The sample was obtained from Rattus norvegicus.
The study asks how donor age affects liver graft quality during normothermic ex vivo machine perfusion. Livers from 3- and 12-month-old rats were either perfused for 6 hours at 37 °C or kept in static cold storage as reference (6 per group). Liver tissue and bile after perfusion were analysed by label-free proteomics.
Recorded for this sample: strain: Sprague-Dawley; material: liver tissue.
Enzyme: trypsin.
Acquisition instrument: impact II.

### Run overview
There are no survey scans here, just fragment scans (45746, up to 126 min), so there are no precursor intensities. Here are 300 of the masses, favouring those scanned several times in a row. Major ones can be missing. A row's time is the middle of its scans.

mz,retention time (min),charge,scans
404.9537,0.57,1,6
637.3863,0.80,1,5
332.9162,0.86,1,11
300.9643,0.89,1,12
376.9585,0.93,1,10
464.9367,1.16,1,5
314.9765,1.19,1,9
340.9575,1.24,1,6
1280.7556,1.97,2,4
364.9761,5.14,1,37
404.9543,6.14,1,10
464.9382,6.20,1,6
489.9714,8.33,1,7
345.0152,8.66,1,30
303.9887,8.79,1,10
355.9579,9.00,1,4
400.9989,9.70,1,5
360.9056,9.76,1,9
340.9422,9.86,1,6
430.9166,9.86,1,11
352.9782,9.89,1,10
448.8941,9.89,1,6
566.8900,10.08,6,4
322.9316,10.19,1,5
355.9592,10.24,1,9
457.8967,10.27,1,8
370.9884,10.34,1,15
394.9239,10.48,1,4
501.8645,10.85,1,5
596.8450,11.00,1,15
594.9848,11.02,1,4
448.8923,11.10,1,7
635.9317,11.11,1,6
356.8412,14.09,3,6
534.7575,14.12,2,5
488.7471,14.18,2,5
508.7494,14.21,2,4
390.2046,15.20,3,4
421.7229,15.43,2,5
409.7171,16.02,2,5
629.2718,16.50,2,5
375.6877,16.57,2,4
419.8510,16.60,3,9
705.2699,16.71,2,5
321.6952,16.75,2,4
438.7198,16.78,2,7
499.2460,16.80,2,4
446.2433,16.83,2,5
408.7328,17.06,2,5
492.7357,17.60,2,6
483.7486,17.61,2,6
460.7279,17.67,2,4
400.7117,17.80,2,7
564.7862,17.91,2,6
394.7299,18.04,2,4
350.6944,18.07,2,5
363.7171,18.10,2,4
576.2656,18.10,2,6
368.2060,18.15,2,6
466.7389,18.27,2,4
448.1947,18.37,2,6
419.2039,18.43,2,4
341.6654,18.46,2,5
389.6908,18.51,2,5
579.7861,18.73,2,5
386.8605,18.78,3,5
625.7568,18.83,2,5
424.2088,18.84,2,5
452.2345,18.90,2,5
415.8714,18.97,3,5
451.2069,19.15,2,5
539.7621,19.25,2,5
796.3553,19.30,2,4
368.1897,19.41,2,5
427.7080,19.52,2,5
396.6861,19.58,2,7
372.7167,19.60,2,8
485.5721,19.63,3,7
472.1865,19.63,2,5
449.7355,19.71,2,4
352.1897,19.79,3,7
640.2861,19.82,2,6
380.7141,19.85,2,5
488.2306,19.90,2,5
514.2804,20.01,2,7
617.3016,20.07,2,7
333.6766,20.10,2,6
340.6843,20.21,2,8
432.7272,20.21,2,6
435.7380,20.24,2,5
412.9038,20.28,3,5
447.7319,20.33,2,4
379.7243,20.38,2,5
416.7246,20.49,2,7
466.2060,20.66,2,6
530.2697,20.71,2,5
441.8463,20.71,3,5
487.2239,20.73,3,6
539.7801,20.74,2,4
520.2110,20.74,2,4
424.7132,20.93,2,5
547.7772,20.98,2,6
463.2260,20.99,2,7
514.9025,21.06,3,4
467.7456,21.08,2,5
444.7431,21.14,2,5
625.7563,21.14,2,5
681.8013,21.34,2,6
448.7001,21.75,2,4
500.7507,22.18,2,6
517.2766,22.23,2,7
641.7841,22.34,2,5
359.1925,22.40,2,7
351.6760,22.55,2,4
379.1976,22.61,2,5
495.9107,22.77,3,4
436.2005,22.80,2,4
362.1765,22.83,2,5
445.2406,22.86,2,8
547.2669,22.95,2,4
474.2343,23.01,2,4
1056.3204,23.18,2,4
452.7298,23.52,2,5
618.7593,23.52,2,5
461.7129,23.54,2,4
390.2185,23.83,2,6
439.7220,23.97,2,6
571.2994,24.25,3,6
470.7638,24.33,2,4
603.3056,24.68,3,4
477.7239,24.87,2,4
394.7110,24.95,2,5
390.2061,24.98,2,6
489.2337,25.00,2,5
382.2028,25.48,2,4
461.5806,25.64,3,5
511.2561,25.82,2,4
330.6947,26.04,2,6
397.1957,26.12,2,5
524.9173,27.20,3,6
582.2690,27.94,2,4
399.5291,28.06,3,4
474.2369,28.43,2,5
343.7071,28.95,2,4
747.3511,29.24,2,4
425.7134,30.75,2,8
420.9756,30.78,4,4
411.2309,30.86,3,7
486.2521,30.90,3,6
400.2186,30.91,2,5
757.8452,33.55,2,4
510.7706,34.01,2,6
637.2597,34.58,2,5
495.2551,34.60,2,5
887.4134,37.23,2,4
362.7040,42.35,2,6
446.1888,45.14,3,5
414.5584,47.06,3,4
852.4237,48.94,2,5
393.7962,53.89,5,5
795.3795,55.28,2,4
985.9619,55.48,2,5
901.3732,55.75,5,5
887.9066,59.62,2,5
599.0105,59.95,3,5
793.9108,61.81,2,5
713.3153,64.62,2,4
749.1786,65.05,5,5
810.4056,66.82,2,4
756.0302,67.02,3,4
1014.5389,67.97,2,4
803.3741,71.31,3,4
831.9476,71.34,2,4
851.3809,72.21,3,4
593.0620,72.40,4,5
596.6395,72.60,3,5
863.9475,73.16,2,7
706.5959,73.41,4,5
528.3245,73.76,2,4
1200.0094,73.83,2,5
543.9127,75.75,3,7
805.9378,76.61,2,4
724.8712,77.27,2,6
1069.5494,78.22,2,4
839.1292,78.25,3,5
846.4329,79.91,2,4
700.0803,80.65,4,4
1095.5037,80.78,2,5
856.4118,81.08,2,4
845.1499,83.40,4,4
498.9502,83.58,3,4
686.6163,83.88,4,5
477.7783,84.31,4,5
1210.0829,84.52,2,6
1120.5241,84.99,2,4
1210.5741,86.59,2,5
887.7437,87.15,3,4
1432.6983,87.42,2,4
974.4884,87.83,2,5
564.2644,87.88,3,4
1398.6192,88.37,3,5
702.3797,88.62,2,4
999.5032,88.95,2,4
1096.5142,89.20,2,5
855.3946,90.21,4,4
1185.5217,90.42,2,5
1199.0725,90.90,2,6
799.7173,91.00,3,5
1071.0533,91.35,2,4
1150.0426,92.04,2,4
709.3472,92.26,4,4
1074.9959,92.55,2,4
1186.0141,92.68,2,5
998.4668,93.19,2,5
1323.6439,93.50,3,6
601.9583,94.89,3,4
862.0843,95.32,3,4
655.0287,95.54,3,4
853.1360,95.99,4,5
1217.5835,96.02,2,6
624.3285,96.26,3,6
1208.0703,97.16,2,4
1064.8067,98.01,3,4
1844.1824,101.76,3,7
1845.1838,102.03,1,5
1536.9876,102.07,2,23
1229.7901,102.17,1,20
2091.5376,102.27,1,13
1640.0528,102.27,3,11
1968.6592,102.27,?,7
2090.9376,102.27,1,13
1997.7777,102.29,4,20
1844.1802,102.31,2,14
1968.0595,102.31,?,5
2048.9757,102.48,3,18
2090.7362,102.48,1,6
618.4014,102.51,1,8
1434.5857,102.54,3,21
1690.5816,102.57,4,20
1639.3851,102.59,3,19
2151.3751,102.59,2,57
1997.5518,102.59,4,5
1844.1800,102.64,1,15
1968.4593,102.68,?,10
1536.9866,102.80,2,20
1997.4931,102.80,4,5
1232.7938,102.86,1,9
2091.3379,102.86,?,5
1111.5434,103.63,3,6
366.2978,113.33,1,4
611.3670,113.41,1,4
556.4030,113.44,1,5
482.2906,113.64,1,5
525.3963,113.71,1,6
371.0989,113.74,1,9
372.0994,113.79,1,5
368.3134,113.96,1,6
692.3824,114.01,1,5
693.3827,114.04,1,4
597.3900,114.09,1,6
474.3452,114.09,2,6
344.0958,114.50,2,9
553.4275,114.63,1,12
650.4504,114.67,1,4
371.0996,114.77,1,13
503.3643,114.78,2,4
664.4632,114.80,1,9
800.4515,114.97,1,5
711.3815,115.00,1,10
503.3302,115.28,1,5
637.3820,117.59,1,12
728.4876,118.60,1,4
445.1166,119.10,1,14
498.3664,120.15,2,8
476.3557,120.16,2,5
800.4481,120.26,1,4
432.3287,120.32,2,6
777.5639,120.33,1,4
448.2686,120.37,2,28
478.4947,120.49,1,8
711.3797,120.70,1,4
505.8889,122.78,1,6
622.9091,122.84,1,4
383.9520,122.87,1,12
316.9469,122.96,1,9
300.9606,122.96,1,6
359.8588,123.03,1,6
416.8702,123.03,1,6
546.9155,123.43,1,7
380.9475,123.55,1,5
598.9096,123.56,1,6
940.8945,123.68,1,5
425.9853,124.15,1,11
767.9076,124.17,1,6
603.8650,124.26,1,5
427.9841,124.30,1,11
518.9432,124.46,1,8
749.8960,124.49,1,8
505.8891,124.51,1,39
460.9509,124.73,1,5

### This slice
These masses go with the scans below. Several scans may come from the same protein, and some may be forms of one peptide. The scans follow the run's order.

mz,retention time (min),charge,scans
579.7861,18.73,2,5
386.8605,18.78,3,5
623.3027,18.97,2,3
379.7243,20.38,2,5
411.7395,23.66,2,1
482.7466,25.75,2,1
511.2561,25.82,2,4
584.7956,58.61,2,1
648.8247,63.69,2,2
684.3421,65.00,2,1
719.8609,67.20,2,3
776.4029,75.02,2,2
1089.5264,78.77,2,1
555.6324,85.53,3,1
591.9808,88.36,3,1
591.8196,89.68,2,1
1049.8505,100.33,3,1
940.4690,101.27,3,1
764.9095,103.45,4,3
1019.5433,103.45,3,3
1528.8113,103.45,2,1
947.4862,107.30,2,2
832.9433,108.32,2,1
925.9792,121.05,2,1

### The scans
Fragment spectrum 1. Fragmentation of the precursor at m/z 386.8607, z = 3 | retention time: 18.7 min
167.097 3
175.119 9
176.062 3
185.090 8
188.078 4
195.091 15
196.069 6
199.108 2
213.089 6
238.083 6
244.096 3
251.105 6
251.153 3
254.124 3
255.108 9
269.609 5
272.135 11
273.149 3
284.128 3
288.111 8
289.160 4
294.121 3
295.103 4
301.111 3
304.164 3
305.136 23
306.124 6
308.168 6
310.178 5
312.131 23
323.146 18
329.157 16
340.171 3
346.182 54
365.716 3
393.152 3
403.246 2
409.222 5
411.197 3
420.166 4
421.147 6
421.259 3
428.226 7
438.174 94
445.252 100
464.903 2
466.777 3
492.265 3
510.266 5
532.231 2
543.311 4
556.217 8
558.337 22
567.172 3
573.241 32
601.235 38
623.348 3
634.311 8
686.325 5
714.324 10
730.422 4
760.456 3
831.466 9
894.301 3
Candidate: HGQDYLVGNR (confidence 99%)
Source protein: Glutathione S-transferase alpha-3 (Gsta3, P04904) (or a close relative)
Marked peaks: 175.12 y1, 195.09 b2, 272.14 y2-NH3, 289.16 y2, 305.14 b3-H2O, 306.12 b3-NH3, 323.15 b3, 329.16 y3-NH3, 346.18 y3, 420.17 b4-H2O, 421.15 b4-NH3, 428.23 y4-NH3, 438.17 b4, 445.25 y4, 558.34 y5, 573.24 a5, 601.24 b5, 686.33 a6, 714.32 b6

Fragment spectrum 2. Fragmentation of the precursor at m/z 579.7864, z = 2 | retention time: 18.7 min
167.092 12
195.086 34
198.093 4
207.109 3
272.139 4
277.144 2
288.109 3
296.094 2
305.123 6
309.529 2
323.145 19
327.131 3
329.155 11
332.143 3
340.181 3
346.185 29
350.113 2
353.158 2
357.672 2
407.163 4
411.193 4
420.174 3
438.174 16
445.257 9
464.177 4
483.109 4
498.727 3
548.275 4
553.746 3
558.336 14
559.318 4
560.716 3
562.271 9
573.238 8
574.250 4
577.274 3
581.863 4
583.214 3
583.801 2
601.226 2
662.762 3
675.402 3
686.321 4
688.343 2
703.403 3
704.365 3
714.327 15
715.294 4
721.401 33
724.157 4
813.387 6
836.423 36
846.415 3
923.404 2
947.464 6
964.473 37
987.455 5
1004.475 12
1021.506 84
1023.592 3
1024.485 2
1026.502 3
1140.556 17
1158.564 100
The same neutral mass as scan 1, at another charge and at about the same time. The peaks in common include that scan's b2, b3, b4, b5, b6, y3, y4 and y5.
Candidate: HGQDYLVGNR (confidence 99%)
Source protein: Glutathione S-transferase alpha-3 (Gsta3, P04904) (or a close relative)
Marked peaks: 167.09 a2, 195.09 b2, 272.14 y2-NH3, 323.15 b3, 329.16 y3-NH3, 346.19 y3, 438.17 b4, 445.26 y4, 464.18 int. GQDY, 558.34 y5, 573.24 a5, 601.23 b5, 686.32 a6, 704.37 y6-NH3, 714.33 b6, 721.40 y6, 813.39 b7, 836.42 y7, 947.46 y8-NH3, 964.47 y8, 1004.48 y9-NH3, 1021.51 y9, 1158.56 precursor

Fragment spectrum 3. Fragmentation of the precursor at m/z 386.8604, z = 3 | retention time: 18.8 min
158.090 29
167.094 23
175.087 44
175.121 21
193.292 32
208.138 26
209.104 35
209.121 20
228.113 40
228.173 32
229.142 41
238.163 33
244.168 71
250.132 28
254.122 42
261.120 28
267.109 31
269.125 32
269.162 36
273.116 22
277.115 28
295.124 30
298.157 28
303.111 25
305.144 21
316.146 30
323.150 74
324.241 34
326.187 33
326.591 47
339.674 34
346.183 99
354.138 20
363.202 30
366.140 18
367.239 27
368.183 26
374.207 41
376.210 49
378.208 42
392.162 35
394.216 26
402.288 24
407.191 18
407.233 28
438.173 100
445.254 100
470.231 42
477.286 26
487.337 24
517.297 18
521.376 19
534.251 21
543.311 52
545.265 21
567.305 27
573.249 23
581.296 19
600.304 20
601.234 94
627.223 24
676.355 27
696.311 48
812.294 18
The same precursor as scan 1 and at about the same time. The peaks in common include that scan's b3, b4, b5, y1, y3 and y4.
Candidate: HGQDYLVGNR (confidence 98%)
Source protein: Glutathione S-transferase alpha-3 (Gsta3, P04904) (or a close relative)
Marked peaks: 158.09 y1-NH3, 167.09 a2, 175.12 y1, 323.15 b3, 346.18 y3, 407.19 b7++, 438.17 b4, 445.25 y4, 601.23 b5, 696.31 b6-H2O

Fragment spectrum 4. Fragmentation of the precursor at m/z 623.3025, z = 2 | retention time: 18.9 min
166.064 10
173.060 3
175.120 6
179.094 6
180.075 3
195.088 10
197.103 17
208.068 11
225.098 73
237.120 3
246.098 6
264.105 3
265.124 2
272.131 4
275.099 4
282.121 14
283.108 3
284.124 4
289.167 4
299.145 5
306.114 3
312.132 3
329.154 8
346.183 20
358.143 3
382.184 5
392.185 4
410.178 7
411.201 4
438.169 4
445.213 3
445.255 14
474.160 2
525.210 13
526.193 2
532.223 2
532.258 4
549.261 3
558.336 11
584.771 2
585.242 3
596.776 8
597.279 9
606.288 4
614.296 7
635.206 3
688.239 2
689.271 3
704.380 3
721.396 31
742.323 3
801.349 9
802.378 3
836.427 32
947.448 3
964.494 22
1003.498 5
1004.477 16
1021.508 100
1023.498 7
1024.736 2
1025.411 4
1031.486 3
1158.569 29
Against scan 1, the neutral mass is about 87.03 Da heavier. The peaks in common include that scan's y1, y2, y3, y4 and y5. Moved by the same mass: scan 1's b2 to 282.12 (b3 here), b3 to 410.18 (b4 here), b4 to 525.21 (b5 here), b6 to 801.35 (b7 here).
Candidate: SHGQDYLVGNR (confidence 99%)
Source protein: Glutathione S-transferase alpha-3 (Gsta3, P04904) (or a close relative)
Marked peaks: 175.12 y1, 195.09 int. HG, 197.10 a2, 225.10 b2, 264.11 b3-H2O, 272.13 y2-NH3, 282.12 b3, 289.17 y2, 329.15 y3-NH3, 346.18 y3, 382.18 a4, 392.19 int. DYL, 410.18 b4, 445.26 y4, 525.21 b5, 558.34 y5, 614.30 precursor-H2O++, 704.38 y6-NH3, 721.40 y6, 801.35 b7, 836.43 y7, 947.45 y8-NH3, 964.49 y8, 1003.50 y9-H2O, 1004.48 y9-NH3, 1021.51 y9, 1158.57 y10

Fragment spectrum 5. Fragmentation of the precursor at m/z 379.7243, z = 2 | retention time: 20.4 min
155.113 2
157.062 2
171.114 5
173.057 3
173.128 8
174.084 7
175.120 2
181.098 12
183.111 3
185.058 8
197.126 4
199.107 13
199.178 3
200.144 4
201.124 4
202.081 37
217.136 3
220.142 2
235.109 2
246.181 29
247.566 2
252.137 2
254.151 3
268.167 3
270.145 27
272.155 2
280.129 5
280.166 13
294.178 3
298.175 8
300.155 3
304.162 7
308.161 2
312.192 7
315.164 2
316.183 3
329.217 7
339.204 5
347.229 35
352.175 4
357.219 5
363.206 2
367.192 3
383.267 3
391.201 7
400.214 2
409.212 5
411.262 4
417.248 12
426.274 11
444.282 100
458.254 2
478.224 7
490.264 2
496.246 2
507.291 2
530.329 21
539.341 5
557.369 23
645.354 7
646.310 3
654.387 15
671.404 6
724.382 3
Candidate: SNLPTVK (confidence 98%)
Source protein: Glutathione S-transferase alpha-3 (Gsta3, P04904) (or a close relative)
Marked peaks: 171.11 int. PT-CO, 173.13 int. TV-CO, 181.10 int. PT-H2O, 183.11 int. TV-H2O, 185.06 b2-NH3, 199.11 int. PT, 201.12 int. TV, 202.08 b2, 246.18 y2, 280.17 int. PTV-H2O, 298.18 int. PTV, 312.19 int. LPT, 315.16 b3, 329.22 y3-H2O, 347.23 y3, 411.26 int. LPTV, 426.27 y4-H2O, 444.28 y4, 496.25 b5-NH3, 557.37 y5, 654.39 y6-NH3, 671.40 y6

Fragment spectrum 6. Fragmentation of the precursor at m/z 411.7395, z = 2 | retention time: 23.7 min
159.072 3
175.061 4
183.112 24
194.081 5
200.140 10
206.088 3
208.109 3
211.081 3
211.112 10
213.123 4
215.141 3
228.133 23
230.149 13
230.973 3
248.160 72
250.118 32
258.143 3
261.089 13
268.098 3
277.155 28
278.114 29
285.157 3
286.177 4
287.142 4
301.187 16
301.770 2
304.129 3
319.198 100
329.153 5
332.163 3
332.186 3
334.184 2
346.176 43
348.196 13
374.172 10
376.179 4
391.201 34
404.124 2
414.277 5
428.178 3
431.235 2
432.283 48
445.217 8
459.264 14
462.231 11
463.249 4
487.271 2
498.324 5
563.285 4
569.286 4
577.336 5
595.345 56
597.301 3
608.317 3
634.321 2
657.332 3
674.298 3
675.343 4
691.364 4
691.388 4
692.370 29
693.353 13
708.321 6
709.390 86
Candidate: LNYIATK (confidence 99%)
Source protein: Glutathione S-transferase alpha-3 (Gsta3, P04904) (or a close relative)
Marked peaks: 200.14 a2, 228.13 b2, 230.15 y2-H2O, 248.16 y2, 250.12 int. NY-CO, 277.16 int. YI, 278.11 int. NY, 286.18 int. IAT, 301.19 y3-H2O, 319.20 y3, 374.17 b3-NH3, 391.20 b3, 432.28 y4, 462.23 int. NYIA, 577.34 y5-H2O, 595.35 y5, 692.37 y6-NH3, 709.39 y6

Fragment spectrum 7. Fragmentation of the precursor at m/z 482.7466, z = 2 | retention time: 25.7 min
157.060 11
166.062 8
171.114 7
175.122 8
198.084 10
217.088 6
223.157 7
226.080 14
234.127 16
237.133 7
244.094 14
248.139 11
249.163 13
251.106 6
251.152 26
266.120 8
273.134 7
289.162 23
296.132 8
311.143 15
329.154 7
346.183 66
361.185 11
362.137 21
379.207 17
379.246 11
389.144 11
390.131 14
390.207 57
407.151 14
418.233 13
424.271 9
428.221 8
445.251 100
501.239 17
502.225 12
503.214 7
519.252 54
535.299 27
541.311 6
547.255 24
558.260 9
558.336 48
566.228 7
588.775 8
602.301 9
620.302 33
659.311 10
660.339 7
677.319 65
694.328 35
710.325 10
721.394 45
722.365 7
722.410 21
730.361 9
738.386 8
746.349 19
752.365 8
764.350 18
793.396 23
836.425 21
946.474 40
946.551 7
Compared with scan 2, the neutral mass is about 194.08 Da lighter. The peaks in common include that scan's y3, y4, y5, y6 and y7. Moved by the same mass: scan 2's b4 to 244.09 (b2 here), b5 to 407.15 (b3 here).
Candidate: QDYLVGNR (confidence 99%)
Source protein: Glutathione S-transferase alpha-3 (Gsta3, P04904) (or a close relative)
Marked peaks: 175.12 y1, 226.08 b2-H2O, 244.09 b2, 289.16 y2, 329.15 y3-NH3, 346.18 y3, 389.14 b3-H2O, 390.13 b3-NH3, 407.15 b3, 428.22 y4-NH3, 445.25 y4, 502.23 b4-H2O, 503.21 b4-NH3, 541.31 y5-NH3, 558.34 y5, 659.31 b6-NH3, 721.39 y6, 836.43 y7

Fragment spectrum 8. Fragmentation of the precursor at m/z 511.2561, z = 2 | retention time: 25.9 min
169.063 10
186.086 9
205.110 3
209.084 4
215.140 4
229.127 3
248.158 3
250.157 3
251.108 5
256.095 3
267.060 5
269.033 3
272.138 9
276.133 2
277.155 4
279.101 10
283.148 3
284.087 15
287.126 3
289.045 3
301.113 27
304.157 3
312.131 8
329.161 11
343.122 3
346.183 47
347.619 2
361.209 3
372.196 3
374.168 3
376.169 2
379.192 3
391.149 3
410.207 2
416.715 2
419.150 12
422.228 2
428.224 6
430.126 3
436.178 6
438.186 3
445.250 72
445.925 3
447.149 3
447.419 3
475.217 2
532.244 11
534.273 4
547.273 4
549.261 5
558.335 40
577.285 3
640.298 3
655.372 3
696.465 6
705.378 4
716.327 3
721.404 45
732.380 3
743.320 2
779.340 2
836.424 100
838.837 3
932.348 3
Relative to scan 7, the neutral mass is about 57.02 Da heavier. Recurring here: that scan's y3, y4, y5, y6 and y7. Moved by the same mass: scan 7's b2 to 301.11 (b3 here).
Candidate: GQDYLVGNR (confidence 99%)
Source protein: Glutathione S-transferase alpha-3 (Gsta3, P04904) (or a close relative)
Marked peaks: 169.06 b2-NH3, 186.09 b2, 272.14 y2-NH3, 277.16 int. YL, 284.09 b3-NH3, 301.11 b3, 346.18 y3, 410.21 y7-NH3++, 428.22 y4-NH3, 445.25 y4, 447.15 b4-NH3, 558.34 y5, 716.33 b7-NH3, 721.40 y6, 836.42 y7

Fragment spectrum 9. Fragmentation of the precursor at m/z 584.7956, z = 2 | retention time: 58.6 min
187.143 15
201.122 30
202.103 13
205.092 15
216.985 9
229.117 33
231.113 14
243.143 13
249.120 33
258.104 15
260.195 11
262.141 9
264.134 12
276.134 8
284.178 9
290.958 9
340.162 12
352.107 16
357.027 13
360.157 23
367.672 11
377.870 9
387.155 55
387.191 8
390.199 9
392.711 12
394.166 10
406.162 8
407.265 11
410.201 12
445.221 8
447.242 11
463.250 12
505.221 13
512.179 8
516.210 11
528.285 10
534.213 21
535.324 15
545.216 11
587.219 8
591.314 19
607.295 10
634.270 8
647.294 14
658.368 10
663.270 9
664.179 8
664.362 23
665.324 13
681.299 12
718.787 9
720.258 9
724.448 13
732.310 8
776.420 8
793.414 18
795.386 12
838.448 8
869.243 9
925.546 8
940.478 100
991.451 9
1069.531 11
Candidate: VEFEEQFLK (confidence 99%)
Source protein: Glutathione S-transferase alpha-3 (Gsta3, P04904)
Marked peaks: 201.12 a2, 229.12 b2, 260.20 y2, 406.16 int. EFE, 407.27 y3, 505.22 b4, 535.32 y4, 634.27 b5, 664.36 y5, 793.41 y6, 940.48 y7, 1069.53 y8

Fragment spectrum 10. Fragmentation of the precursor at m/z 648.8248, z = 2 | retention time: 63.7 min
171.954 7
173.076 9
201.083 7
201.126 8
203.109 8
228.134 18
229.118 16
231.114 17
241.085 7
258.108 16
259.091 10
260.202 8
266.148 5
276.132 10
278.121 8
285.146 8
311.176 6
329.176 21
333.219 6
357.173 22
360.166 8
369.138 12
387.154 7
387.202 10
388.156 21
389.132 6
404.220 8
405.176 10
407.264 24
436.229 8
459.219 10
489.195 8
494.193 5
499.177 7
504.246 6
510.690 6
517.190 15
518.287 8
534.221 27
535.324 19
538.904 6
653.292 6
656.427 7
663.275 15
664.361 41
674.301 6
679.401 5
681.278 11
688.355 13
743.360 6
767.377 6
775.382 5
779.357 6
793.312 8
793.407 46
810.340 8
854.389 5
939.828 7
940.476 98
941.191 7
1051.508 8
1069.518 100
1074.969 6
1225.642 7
Against scan 9, this peptide measures about 128.06 Da heavier. The peaks in common include scan 9's y3, y4, y5, y6, y7 and y8. Shifted by that mass: that scan's b2 to 357.17 (b4 here).
Candidate: AGVEFEEQFLK (confidence 99%)
Source protein: Glutathione S-transferase alpha-3 (Gsta3, P04904)
Marked peaks: 228.13 b3, 229.12 int. VE, 258.11 int. EQ, 259.09 int. EE, 276.13 int. QF, 357.17 b4, 405.18 int. EQF, 407.26 y3, 504.25 b5, 534.22 int. FEEQ, 535.32 y4, 664.36 y5, 793.41 y6, 940.48 y7, 1051.51 y8-H2O, 1069.52 y8

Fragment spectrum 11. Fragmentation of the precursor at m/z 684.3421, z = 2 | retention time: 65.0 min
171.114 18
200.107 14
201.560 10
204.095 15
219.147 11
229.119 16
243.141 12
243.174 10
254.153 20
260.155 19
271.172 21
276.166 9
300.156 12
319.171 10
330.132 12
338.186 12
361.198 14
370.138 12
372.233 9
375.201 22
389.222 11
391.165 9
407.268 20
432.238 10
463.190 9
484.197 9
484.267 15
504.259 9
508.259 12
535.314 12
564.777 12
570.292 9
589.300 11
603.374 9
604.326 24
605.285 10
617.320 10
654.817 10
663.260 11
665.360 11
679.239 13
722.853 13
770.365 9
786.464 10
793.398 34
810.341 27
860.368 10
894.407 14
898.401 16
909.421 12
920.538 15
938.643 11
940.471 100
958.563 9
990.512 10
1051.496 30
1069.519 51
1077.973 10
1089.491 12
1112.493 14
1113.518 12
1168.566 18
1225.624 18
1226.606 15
Compared with scan 10, this peptide measures about 71.03 Da heavier. Shared peaks include scan 10's y3, y4, y6, y7 and y8.
Candidate: AAGVEFEEQFLK (confidence 99%)
Source protein: Glutathione S-transferase alpha-3 (Gsta3, P04904)
Marked peaks: 200.11 b3, 243.17 y2-NH3, 407.27 y3, 535.31 y4, 793.40 y6, 940.47 y7, 1051.50 y8-H2O, 1069.52 y8, 1168.57 y9, 1225.62 y10

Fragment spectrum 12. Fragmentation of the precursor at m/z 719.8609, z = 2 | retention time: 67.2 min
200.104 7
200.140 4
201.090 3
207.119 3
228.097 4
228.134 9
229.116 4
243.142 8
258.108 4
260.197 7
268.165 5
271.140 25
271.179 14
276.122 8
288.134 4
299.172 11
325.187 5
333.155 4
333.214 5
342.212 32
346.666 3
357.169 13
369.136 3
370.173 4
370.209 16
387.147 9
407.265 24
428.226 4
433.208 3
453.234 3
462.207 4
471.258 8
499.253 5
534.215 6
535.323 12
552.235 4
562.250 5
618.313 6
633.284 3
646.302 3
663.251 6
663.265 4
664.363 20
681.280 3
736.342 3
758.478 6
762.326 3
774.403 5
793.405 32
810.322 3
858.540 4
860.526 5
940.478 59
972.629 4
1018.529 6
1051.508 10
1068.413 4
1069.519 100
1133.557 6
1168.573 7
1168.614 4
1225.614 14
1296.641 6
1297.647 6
Relative to scan 11, the neutral mass is about 71.04 Da heavier. The peaks in common include that scan's y3, y4, y6, y7, y8, y9 and y10. Moved by the same mass: scan 11's b3 to 271.14 (b4 here).
Candidate: AAAGVEFEEQFLK (confidence 99%)
Source protein: Glutathione S-transferase alpha-3 (Gsta3, P04904)
Marked peaks: 200.10 int. AAG, 228.13 int. AGV, 229.12 int. VE, 258.11 int. EQ, 260.20 y2, 271.14 b4, 299.17 int. AAGV, 342.21 a5, 370.21 b5, 407.27 y3, 433.21 int. GVEF, 471.26 a6, 499.25 b6, 535.32 y4, 664.36 y5, 793.41 y6, 940.48 y7, 1051.51 y8-H2O, 1069.52 y8, 1168.57 y9, 1225.61 y10, 1296.64 y11, 1297.65 y11 iso1

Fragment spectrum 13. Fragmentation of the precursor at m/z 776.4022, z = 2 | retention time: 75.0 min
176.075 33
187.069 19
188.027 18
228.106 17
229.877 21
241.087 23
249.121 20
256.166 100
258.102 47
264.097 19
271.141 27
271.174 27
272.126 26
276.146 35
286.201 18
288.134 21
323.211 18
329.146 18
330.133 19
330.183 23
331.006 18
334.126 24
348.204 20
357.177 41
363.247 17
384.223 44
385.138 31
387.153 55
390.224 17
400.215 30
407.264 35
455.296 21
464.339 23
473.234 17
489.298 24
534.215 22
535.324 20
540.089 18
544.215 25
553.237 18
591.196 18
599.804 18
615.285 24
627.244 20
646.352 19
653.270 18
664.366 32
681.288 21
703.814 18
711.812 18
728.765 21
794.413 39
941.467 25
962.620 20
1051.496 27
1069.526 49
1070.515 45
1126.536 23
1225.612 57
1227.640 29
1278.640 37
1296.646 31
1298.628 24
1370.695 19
Relative to scan 12, the neutral mass is about 113.08 Da heavier. Shared peaks include that scan's y3, y4, y5, y8, y10 and y11. Moved by the same mass: scan 12's b4 to 384.22 (b5 here).
Candidate: LAAAGVEFEEQFLK (confidence 99%)
Source protein: Glutathione S-transferase alpha-3 (Gsta3, P04904)
Marked peaks: 256.17 b3, 271.14 int. AAAG, 357.18 int. AGVE, 384.22 b5, 387.15 int. EEQ, 407.26 y3, 535.32 y4, 646.35 y5-H2O, 664.37 y5, 1051.50 y8-H2O, 1069.53 y8, 1225.61 y10, 1278.64 y11-H2O, 1296.65 y11

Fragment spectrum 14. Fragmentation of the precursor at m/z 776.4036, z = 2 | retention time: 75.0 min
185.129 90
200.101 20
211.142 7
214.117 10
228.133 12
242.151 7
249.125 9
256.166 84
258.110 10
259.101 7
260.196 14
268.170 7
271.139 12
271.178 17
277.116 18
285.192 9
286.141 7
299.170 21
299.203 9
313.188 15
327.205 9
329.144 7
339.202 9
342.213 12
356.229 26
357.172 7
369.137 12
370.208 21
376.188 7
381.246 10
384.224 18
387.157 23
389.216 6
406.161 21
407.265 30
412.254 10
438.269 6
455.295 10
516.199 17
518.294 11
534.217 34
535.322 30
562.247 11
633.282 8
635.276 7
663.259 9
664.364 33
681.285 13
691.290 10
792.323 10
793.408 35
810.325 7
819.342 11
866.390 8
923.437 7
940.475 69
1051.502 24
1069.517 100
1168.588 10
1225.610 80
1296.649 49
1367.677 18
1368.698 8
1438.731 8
The same precursor as scan 13 and at about the same time. The peaks in common include that scan's b3, b5, y3, y4, y5, y8, y10 and y11.
Candidate: LAAAGVEFEEQFLK (confidence 99%)
Source protein: Glutathione S-transferase alpha-3 (Gsta3, P04904)
Marked peaks: 185.13 b2, 200.10 int. AAG, 214.12 int. AAA, 228.13 int. AGV, 249.13 int. EF-CO, 256.17 b3, 258.11 int. EQ, 260.20 y2, 271.14 int. AAAG, 277.12 int. EF, 286.14 int. GVE, 299.17 int. AAGV, 327.21 b4, 356.23 a5, 376.19 int. VEF, 384.22 b5, 389.22 int. QFL, 406.16 int. EFE, 407.27 y3, 518.29 y4-NH3, 534.22 int. FEEQ, 535.32 y4, 664.36 y5, 793.41 y6, 940.48 y7, 1051.50 y8-H2O, 1069.52 y8, 1168.59 y9, 1225.61 y10, 1296.65 y11, 1367.68 y12, 1438.73 y13

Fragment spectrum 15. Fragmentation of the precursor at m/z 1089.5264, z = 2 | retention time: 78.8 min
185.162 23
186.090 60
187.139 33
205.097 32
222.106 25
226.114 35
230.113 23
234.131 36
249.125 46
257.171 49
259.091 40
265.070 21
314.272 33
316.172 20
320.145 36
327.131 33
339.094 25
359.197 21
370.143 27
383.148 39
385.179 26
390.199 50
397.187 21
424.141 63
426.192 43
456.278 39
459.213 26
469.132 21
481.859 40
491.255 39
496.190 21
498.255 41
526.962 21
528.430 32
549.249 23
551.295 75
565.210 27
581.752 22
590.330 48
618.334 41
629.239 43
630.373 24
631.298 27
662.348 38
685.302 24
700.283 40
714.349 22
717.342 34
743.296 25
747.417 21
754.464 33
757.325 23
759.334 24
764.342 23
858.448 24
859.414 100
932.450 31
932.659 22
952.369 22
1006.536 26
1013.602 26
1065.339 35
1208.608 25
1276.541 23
Candidate: GFLNSSELSELAAGPDGEGSLK (confidence 60%) / MTSFSRYTPEFREVGSQR (confidence 10%) / anything else (confidence 30%)
Different peptides fit this precursor.
Source protein: Elongation factor Ts, mitochondrial (Tsfm, Q9QYU2), if the peptide is right
Marked peaks (first sequence): 205.10 b2, 859.41 y9

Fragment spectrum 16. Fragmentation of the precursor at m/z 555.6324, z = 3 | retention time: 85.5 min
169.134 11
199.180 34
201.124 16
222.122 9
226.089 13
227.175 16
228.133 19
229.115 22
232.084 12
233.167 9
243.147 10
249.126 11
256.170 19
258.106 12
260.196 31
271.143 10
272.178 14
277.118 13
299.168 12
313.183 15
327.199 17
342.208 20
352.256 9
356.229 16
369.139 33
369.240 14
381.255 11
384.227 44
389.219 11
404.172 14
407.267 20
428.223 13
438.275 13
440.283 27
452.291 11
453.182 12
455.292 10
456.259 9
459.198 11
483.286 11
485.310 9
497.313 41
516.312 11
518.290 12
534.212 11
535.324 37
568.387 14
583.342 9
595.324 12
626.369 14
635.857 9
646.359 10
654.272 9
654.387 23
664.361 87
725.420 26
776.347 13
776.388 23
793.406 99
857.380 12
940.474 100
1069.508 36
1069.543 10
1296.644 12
Relative to scan 14, the neutral mass is about 113.08 Da heavier. Recurring here: that scan's y2, y3, y4, y5, y6, y7, y8 and y11. Moved by the same mass: that scan's b4 to 440.28 (b5 here), b5 to 497.31 (b6 here).
Candidate: LLAAAGVEFEEQFLK (confidence 99%)
Source protein: Glutathione S-transferase alpha-3 (Gsta3, P04904)
Marked peaks: 199.18 a2, 201.12 int. VE-CO, 227.18 b2, 228.13 int. AGV, 229.12 int. VE, 258.11 int. EQ, 260.20 y2, 277.12 int. EF, 327.20 int. LAAA, 389.22 int. QFL, 407.27 y3, 440.28 b5, 497.31 b6, 518.29 y4-NH3, 535.32 y4, 646.36 y5-H2O, 664.36 y5, 725.42 b8, 776.39 y6-NH3, 793.41 y6, 940.47 y7, 1069.51 y8, 1296.64 y11

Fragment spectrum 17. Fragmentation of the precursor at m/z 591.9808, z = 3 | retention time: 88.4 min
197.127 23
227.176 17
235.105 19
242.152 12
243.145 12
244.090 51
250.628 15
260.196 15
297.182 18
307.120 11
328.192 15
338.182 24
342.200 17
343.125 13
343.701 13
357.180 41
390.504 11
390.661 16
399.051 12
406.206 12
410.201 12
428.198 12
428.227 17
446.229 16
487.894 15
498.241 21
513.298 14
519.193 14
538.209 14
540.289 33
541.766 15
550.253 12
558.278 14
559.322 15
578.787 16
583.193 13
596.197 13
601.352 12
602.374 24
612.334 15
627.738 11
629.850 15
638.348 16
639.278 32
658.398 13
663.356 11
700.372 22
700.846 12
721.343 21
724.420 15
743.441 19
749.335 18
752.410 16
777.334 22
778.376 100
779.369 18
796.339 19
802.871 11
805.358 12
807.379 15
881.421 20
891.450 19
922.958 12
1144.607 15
Candidate: DQLALAIGTLGENMSLK (confidence 90%)
Source protein: Elongation factor Ts, mitochondrial (Tsfm, Q9QYU2)
Marked peaks: 244.09 b2, 260.20 y2, 357.18 b3, 410.20 b4-H2O, 446.23 y8++, 612.33 b6, 700.37 y14-H2O++, 721.34 y6, 778.38 y7, 891.45 y8, 1144.61 y11-H2O

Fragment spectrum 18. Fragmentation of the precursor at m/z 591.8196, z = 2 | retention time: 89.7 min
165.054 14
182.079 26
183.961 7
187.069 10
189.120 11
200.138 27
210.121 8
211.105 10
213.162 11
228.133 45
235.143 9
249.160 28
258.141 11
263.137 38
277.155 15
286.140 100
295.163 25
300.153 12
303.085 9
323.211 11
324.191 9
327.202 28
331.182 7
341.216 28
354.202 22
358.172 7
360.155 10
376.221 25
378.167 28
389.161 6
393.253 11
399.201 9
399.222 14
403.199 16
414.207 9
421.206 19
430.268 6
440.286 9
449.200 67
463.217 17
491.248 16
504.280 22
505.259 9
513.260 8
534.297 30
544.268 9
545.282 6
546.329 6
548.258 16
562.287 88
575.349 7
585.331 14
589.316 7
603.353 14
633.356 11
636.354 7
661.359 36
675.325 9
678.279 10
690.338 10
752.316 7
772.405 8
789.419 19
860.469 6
Candidate: ADVYLVQVLY (confidence 99%)
Source protein: Glutathione S-transferase alpha-3 (Gsta3, P04904)
Marked peaks: 182.08 y1, 187.07 b2, 258.14 a3, 277.16 y2-H2O, 286.14 b3, 295.16 y2, 327.20 int. VQV, 341.22 int. LVQ, 376.22 y3-H2O, 378.17 int. DVY, 421.21 a4, 440.29 int. LVQV, 449.20 b4, 491.25 int. DVYL, 504.28 y4-H2O, 505.26 y4-NH3, 544.27 b5-H2O, 562.29 b5, 633.36 a6, 661.36 b6, 789.42 b7

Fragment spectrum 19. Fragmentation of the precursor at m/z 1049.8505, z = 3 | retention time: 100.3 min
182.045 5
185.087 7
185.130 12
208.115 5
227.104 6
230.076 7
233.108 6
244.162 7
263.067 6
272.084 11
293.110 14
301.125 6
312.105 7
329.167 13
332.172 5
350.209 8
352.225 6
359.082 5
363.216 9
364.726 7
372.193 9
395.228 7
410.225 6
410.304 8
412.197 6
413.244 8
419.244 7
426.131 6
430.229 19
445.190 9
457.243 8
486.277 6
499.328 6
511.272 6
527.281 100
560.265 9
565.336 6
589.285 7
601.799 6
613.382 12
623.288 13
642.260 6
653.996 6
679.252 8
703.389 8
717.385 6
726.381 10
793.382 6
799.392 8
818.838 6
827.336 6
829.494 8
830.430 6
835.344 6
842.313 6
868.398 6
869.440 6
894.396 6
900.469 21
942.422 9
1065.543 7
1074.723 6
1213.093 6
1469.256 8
Candidate: ALIDM(+15.99)YAEGVADLDEIVLHYPYIPPGEK (confidence 60%) / anything else (confidence 40%)
Source protein: Glutathione S-transferase alpha-3 (Gsta3, P04904), if the peptide is right
Marked peaks: 185.13 b2, 395.23 b4-H2O, 413.24 b4, 426.13 int. DM(+15.99)Y, 430.23 y4, 527.28 y5, 560.27 b5, 900.47 y8

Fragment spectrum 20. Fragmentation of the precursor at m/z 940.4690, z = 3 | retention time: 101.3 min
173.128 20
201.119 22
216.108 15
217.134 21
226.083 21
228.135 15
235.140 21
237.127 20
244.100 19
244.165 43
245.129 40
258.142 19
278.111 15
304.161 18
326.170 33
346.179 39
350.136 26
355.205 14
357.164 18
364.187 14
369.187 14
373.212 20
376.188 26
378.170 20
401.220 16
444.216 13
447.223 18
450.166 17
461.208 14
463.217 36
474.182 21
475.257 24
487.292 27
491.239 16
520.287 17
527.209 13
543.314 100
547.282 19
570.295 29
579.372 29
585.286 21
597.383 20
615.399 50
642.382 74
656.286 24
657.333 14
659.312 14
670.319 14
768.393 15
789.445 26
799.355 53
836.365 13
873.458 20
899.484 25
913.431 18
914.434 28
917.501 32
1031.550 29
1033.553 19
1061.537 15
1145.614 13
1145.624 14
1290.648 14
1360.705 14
Candidate: GVFPFPEVSQEELSEINQFVGPLEK (confidence 90%)
Source protein: Complex I assembly factor ACAD9, mitochondrial (Acad9, B1WC61)
Marked peaks: 235.14 y4-NH3++, 258.14 y2-H2O, 304.16 b3, 326.17 int. PEV, 401.22 b4, 474.18 int. SQEE, 543.31 y5, 570.30 int. PFPEV, 642.38 y6, 789.45 y7, 873.46 b8, 899.48 y8-H2O, 917.50 y8, 1031.55 y9, 1360.71 y12

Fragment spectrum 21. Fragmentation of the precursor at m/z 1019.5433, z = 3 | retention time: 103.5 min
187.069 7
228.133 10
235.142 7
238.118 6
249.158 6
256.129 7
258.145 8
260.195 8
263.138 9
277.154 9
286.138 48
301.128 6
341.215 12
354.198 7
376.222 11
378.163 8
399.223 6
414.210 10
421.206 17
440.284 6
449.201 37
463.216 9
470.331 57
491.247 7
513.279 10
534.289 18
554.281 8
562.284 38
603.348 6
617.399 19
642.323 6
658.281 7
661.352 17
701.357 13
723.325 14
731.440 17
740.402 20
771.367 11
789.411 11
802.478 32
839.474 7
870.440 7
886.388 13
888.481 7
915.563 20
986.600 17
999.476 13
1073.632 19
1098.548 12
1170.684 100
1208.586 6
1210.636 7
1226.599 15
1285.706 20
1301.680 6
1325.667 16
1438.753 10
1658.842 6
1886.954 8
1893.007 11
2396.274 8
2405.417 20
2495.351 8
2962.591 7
Compared with scan 18, the neutral mass is about 1873.98 Da heavier. Shared peaks include that scan's b2, b3, b4, b5, b6 and b7.
Candidate: ADVYLVQVLYHVEELDPSALANFPLLK (confidence 99%)
Source protein: Glutathione S-transferase alpha-3 (Gsta3, P04904)
Marked peaks: 187.07 b2, 228.13 int. VQ, 235.14 int. VY-CO, 238.12 int. PSA-H2O, 249.16 int. YL-CO, 256.13 int. PSA, 258.15 a3, 260.20 y2, 263.14 int. VY, 277.15 int. YL, 286.14 b3, 301.13 int. YH, 341.22 int. LVQ, 376.22 int. VYL, 378.16 int. DVY, 414.21 int. LYH, 421.21 a4, 440.28 int. LVQV, 449.20 b4, 470.33 y4, 491.25 int. DVYL, 513.28 int. VLYH, 534.29 a5, 562.28 b5, 617.40 y5, 661.35 b6, 731.44 y6, 789.41 b7, 802.48 y7, 888.48 b8, 915.56 y8, 986.60 y9, 1073.63 y10, 1170.68 y11, 1285.71 y12, 1301.68 b11, 1658.84 b14, 1886.95 b16, 1893.01 y17, 2396.27 y21, 2495.35 y22

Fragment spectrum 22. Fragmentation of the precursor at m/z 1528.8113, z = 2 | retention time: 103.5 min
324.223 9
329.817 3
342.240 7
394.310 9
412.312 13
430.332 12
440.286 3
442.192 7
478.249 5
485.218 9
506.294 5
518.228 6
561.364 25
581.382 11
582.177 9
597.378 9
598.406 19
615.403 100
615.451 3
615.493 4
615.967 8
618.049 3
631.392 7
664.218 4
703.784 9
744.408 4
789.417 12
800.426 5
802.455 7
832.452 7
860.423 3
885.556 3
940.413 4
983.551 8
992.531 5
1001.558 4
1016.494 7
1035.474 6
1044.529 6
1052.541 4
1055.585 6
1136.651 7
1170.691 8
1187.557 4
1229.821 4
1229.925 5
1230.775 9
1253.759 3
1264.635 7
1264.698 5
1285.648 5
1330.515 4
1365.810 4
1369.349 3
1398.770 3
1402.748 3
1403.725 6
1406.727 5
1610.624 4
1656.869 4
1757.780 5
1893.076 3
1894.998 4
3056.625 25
Candidate: ADVYLVQVLYHVEELDPSALANFPLLK (confidence 60%) / anything else (confidence 40%)
Source protein: Glutathione S-transferase alpha-3 (Gsta3, P04904), if the peptide is right
Marked peaks: 789.42 b7, 983.55 b9-H2O, 1001.56 b9, 1170.69 y11, 1285.65 b23-NH3++, 1656.87 y15, 3056.63 precursor

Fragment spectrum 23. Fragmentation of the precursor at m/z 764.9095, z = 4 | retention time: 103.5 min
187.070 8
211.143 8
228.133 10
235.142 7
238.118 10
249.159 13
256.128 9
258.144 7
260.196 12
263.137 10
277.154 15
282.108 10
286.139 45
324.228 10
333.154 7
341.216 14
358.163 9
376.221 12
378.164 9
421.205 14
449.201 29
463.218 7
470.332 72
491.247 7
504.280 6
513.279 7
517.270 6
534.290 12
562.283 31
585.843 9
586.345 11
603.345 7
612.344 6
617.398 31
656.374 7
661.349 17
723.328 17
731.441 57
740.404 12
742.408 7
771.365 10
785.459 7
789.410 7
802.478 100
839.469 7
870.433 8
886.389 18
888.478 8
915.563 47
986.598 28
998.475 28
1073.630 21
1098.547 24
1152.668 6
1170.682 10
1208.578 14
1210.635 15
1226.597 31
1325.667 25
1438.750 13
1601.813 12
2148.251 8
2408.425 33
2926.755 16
Same neutral mass as scan 21, at another charge and at about the same time. The peaks in common include scan 21's y4, y5, y6, y7, y8, y9, y10 and y11.
Candidate: ADVYLVQVLYHVEELDPSALANFPLLK (confidence 99%)
Source protein: Glutathione S-transferase alpha-3 (Gsta3, P04904)
Marked peaks: 187.07 b2, 211.14 int. PL, 228.13 int. VQ, 235.14 int. VY-CO, 238.12 int. PSA-H2O, 249.16 int. YL-CO, 256.13 int. PSA, 258.14 a3, 260.20 y2, 263.14 int. VY, 277.15 int. YL, 286.14 b3, 324.23 int. PLL, 333.15 int. ANF, 341.22 int. LVQ, 376.22 int. VYL, 378.16 int. DVY, 421.21 a4, 449.20 b4, 470.33 y4, 491.25 int. DVYL, 504.28 int. YLVQ, 513.28 int. VLYH, 534.29 a5, 562.28 b5, 585.84 y11++, 586.35 y11++ iso1, 617.40 y5, 661.35 b6, 731.44 y6, 785.46 y7-NH3, 789.41 b7, 802.48 y7, 888.48 b8, 915.56 y8, 986.60 y9, 1073.63 y10, 1152.67 y11-H2O, 1170.68 y11

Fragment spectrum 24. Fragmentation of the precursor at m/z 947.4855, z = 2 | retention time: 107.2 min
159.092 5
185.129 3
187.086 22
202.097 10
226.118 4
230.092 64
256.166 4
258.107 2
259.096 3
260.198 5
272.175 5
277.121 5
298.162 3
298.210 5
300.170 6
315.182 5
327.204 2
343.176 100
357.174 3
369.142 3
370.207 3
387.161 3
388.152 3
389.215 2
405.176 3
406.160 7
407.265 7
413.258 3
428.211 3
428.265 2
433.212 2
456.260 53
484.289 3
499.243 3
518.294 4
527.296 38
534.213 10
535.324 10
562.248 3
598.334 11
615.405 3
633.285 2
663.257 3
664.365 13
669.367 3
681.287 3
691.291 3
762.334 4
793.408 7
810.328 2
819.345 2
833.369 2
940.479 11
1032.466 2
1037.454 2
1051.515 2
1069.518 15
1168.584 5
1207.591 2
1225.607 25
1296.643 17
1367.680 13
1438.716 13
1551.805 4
Compared with scan 16, this peptide measures about 229.08 Da heavier. Shared peaks include that scan's y2, y3, y4, y5, y6, y7, y8 and y11. Shifted by that mass: that scan's b2 to 456.26 (b3 here), b5 to 669.37 (b6 here).
Candidate: (+43.01)-WLLAAAGVEFEEQFLK (confidence 90%)
Source protein: Glutathione S-transferase alpha-3 (Gsta3, P04904)
Marked peaks: 159.09 imm. W, 185.13 int. LA, 202.10 a1, 230.09 b1, 256.17 int. LAA, 258.11 int. EQ, 260.20 y2, 298.21 int. LLA, 315.18 a2, 327.20 int. LAAA, 343.18 b2, 357.17 int. AGVE, 388.15 int. EFE-H2O, 389.22 int. QFL, 405.18 int. EQF, 406.16 int. EFE, 407.27 y3, 428.27 a3, 456.26 b3, 518.29 y4-NH3, 527.30 b4, 535.32 y4, 598.33 b5, 664.37 y5, 669.37 b6, 793.41 y6, 940.48 y7, 1051.52 y8-H2O, 1069.52 y8, 1168.58 y9, 1207.59 y10-H2O, 1225.61 y10, 1296.64 y11, 1367.68 y12, 1438.72 y13, 1551.81 y14

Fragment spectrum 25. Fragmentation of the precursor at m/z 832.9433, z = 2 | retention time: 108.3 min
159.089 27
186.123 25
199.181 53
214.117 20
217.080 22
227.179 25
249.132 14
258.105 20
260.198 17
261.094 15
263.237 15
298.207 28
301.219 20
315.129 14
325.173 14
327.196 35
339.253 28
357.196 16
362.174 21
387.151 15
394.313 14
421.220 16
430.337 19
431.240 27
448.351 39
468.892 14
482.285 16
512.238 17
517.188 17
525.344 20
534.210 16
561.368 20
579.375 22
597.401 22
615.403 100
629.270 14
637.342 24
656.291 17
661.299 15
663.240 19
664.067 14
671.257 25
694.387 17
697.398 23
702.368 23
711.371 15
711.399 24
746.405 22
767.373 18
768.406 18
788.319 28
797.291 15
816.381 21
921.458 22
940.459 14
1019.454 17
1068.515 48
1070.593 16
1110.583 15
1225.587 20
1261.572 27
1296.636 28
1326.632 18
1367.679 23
The same neutral mass as scan 16, at another charge, but 23 min later. The peaks in common include that scan's b2, y2, y7 and y11.
Candidate: LLAAAGVEFEEQFLK (confidence 55%) / anything else (confidence 45%)
Source protein: Glutathione S-transferase alpha-3 (Gsta3, P04904), if the peptide is right
Marked peaks: 199.18 a2, 227.18 b2, 260.20 y2, 298.21 b3, 940.46 y7, 1225.59 y10, 1296.64 y11, 1367.68 y12

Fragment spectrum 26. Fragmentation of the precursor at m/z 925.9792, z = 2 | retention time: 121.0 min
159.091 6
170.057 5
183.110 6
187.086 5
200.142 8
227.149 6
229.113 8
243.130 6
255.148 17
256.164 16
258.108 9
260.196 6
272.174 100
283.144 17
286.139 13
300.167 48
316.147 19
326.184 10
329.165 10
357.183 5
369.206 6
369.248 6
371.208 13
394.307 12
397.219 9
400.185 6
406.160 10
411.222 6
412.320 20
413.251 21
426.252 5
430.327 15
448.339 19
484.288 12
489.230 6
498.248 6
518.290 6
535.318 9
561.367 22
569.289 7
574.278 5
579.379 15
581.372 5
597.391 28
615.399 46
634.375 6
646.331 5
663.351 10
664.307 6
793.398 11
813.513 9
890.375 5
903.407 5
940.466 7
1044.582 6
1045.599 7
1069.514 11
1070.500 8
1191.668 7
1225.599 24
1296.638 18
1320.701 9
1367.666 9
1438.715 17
Relative to scan 24, this peptide measures about 43.01 Da lighter. The peaks in common include scan 24's y4, y6, y7, y8, y10, y11, y12 and y13. Shifted by that mass: scan 24's b2 to 300.17, b3 to 413.25, b4 to 484.29.
Candidate: WLLAAAGVEFEEQFLK (confidence 99%)
Source protein: Glutathione S-transferase alpha-3 (Gsta3, P04904)
Marked peaks: 159.09 imm. W, 256.16 int. LAA, 260.20 y2, 272.17 a2, 286.14 int. GVE, 300.17 b2, 369.25 int. LLAA, 406.16 int. EFE, 413.25 b3, 484.29 b4, 518.29 y4-NH3, 535.32 y4, 793.40 y6, 940.47 y7, 1069.51 y8, 1225.60 y10, 1296.64 y11, 1367.67 y12, 1438.72 y13

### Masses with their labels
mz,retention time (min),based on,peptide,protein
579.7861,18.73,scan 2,HGQDYLVGNR,Gsta3 (or a close relative)
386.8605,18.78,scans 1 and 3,HGQDYLVGNR,Gsta3 (or a close relative)
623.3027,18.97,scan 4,SHGQDYLVGNR,Gsta3 (or a close relative)
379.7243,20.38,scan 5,SNLPTVK,Gsta3 (or a close relative)
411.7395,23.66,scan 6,LNYIATK,Gsta3 (or a close relative)
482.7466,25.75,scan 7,QDYLVGNR,Gsta3 (or a close relative)
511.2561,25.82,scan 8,GQDYLVGNR,Gsta3 (or a close relative)
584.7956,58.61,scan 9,VEFEEQFLK,Gsta3
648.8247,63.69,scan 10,AGVEFEEQFLK,Gsta3
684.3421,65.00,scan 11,AAGVEFEEQFLK,Gsta3
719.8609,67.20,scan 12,AAAGVEFEEQFLK,Gsta3
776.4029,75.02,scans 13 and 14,LAAAGVEFEEQFLK,Gsta3
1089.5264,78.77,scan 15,GFLNSSELSELAAGPDGEGSLK (uncertain),"Tsfm, if the peptide is right"
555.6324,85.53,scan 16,LLAAAGVEFEEQFLK,Gsta3
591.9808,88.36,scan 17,DQLALAIGTLGENMSLK,Tsfm
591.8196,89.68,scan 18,ADVYLVQVLY,Gsta3
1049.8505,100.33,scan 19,ALIDM(+15.99)YAEGVADLDEIVLHYPYIPPGEK (uncertain),"Gsta3, if the peptide is right"
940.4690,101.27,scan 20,GVFPFPEVSQEELSEINQFVGPLEK,Acad9
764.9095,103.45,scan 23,ADVYLVQVLYHVEELDPSALANFPLLK,Gsta3
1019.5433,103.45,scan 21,ADVYLVQVLYHVEELDPSALANFPLLK,Gsta3
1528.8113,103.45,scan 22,ADVYLVQVLYHVEELDPSALANFPLLK (uncertain),"Gsta3, if the peptide is right"
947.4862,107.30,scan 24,(+43.01)-WLLAAAGVEFEEQFLK,Gsta3
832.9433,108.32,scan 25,LLAAAGVEFEEQFLK (uncertain),"Gsta3, if the peptide is right"
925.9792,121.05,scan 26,WLLAAAGVEFEEQFLK,Gsta3

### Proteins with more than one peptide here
- Scans 1, 2, 3, 4, 5, 6, 7, 8, 9, 10, 11, 12, 13, 14, 16, 18, 21, 23, 24 and 26: 15 peptides of Glutathione S-transferase alpha-3 (Gsta3, P04904). These scans cover residues 21-36, 72-78, 142-152, 156-182 and 189-195 of its 221 residues. 6 of the peptides could also come from a close relative. Scans 19, 22 and 25 may belong here too.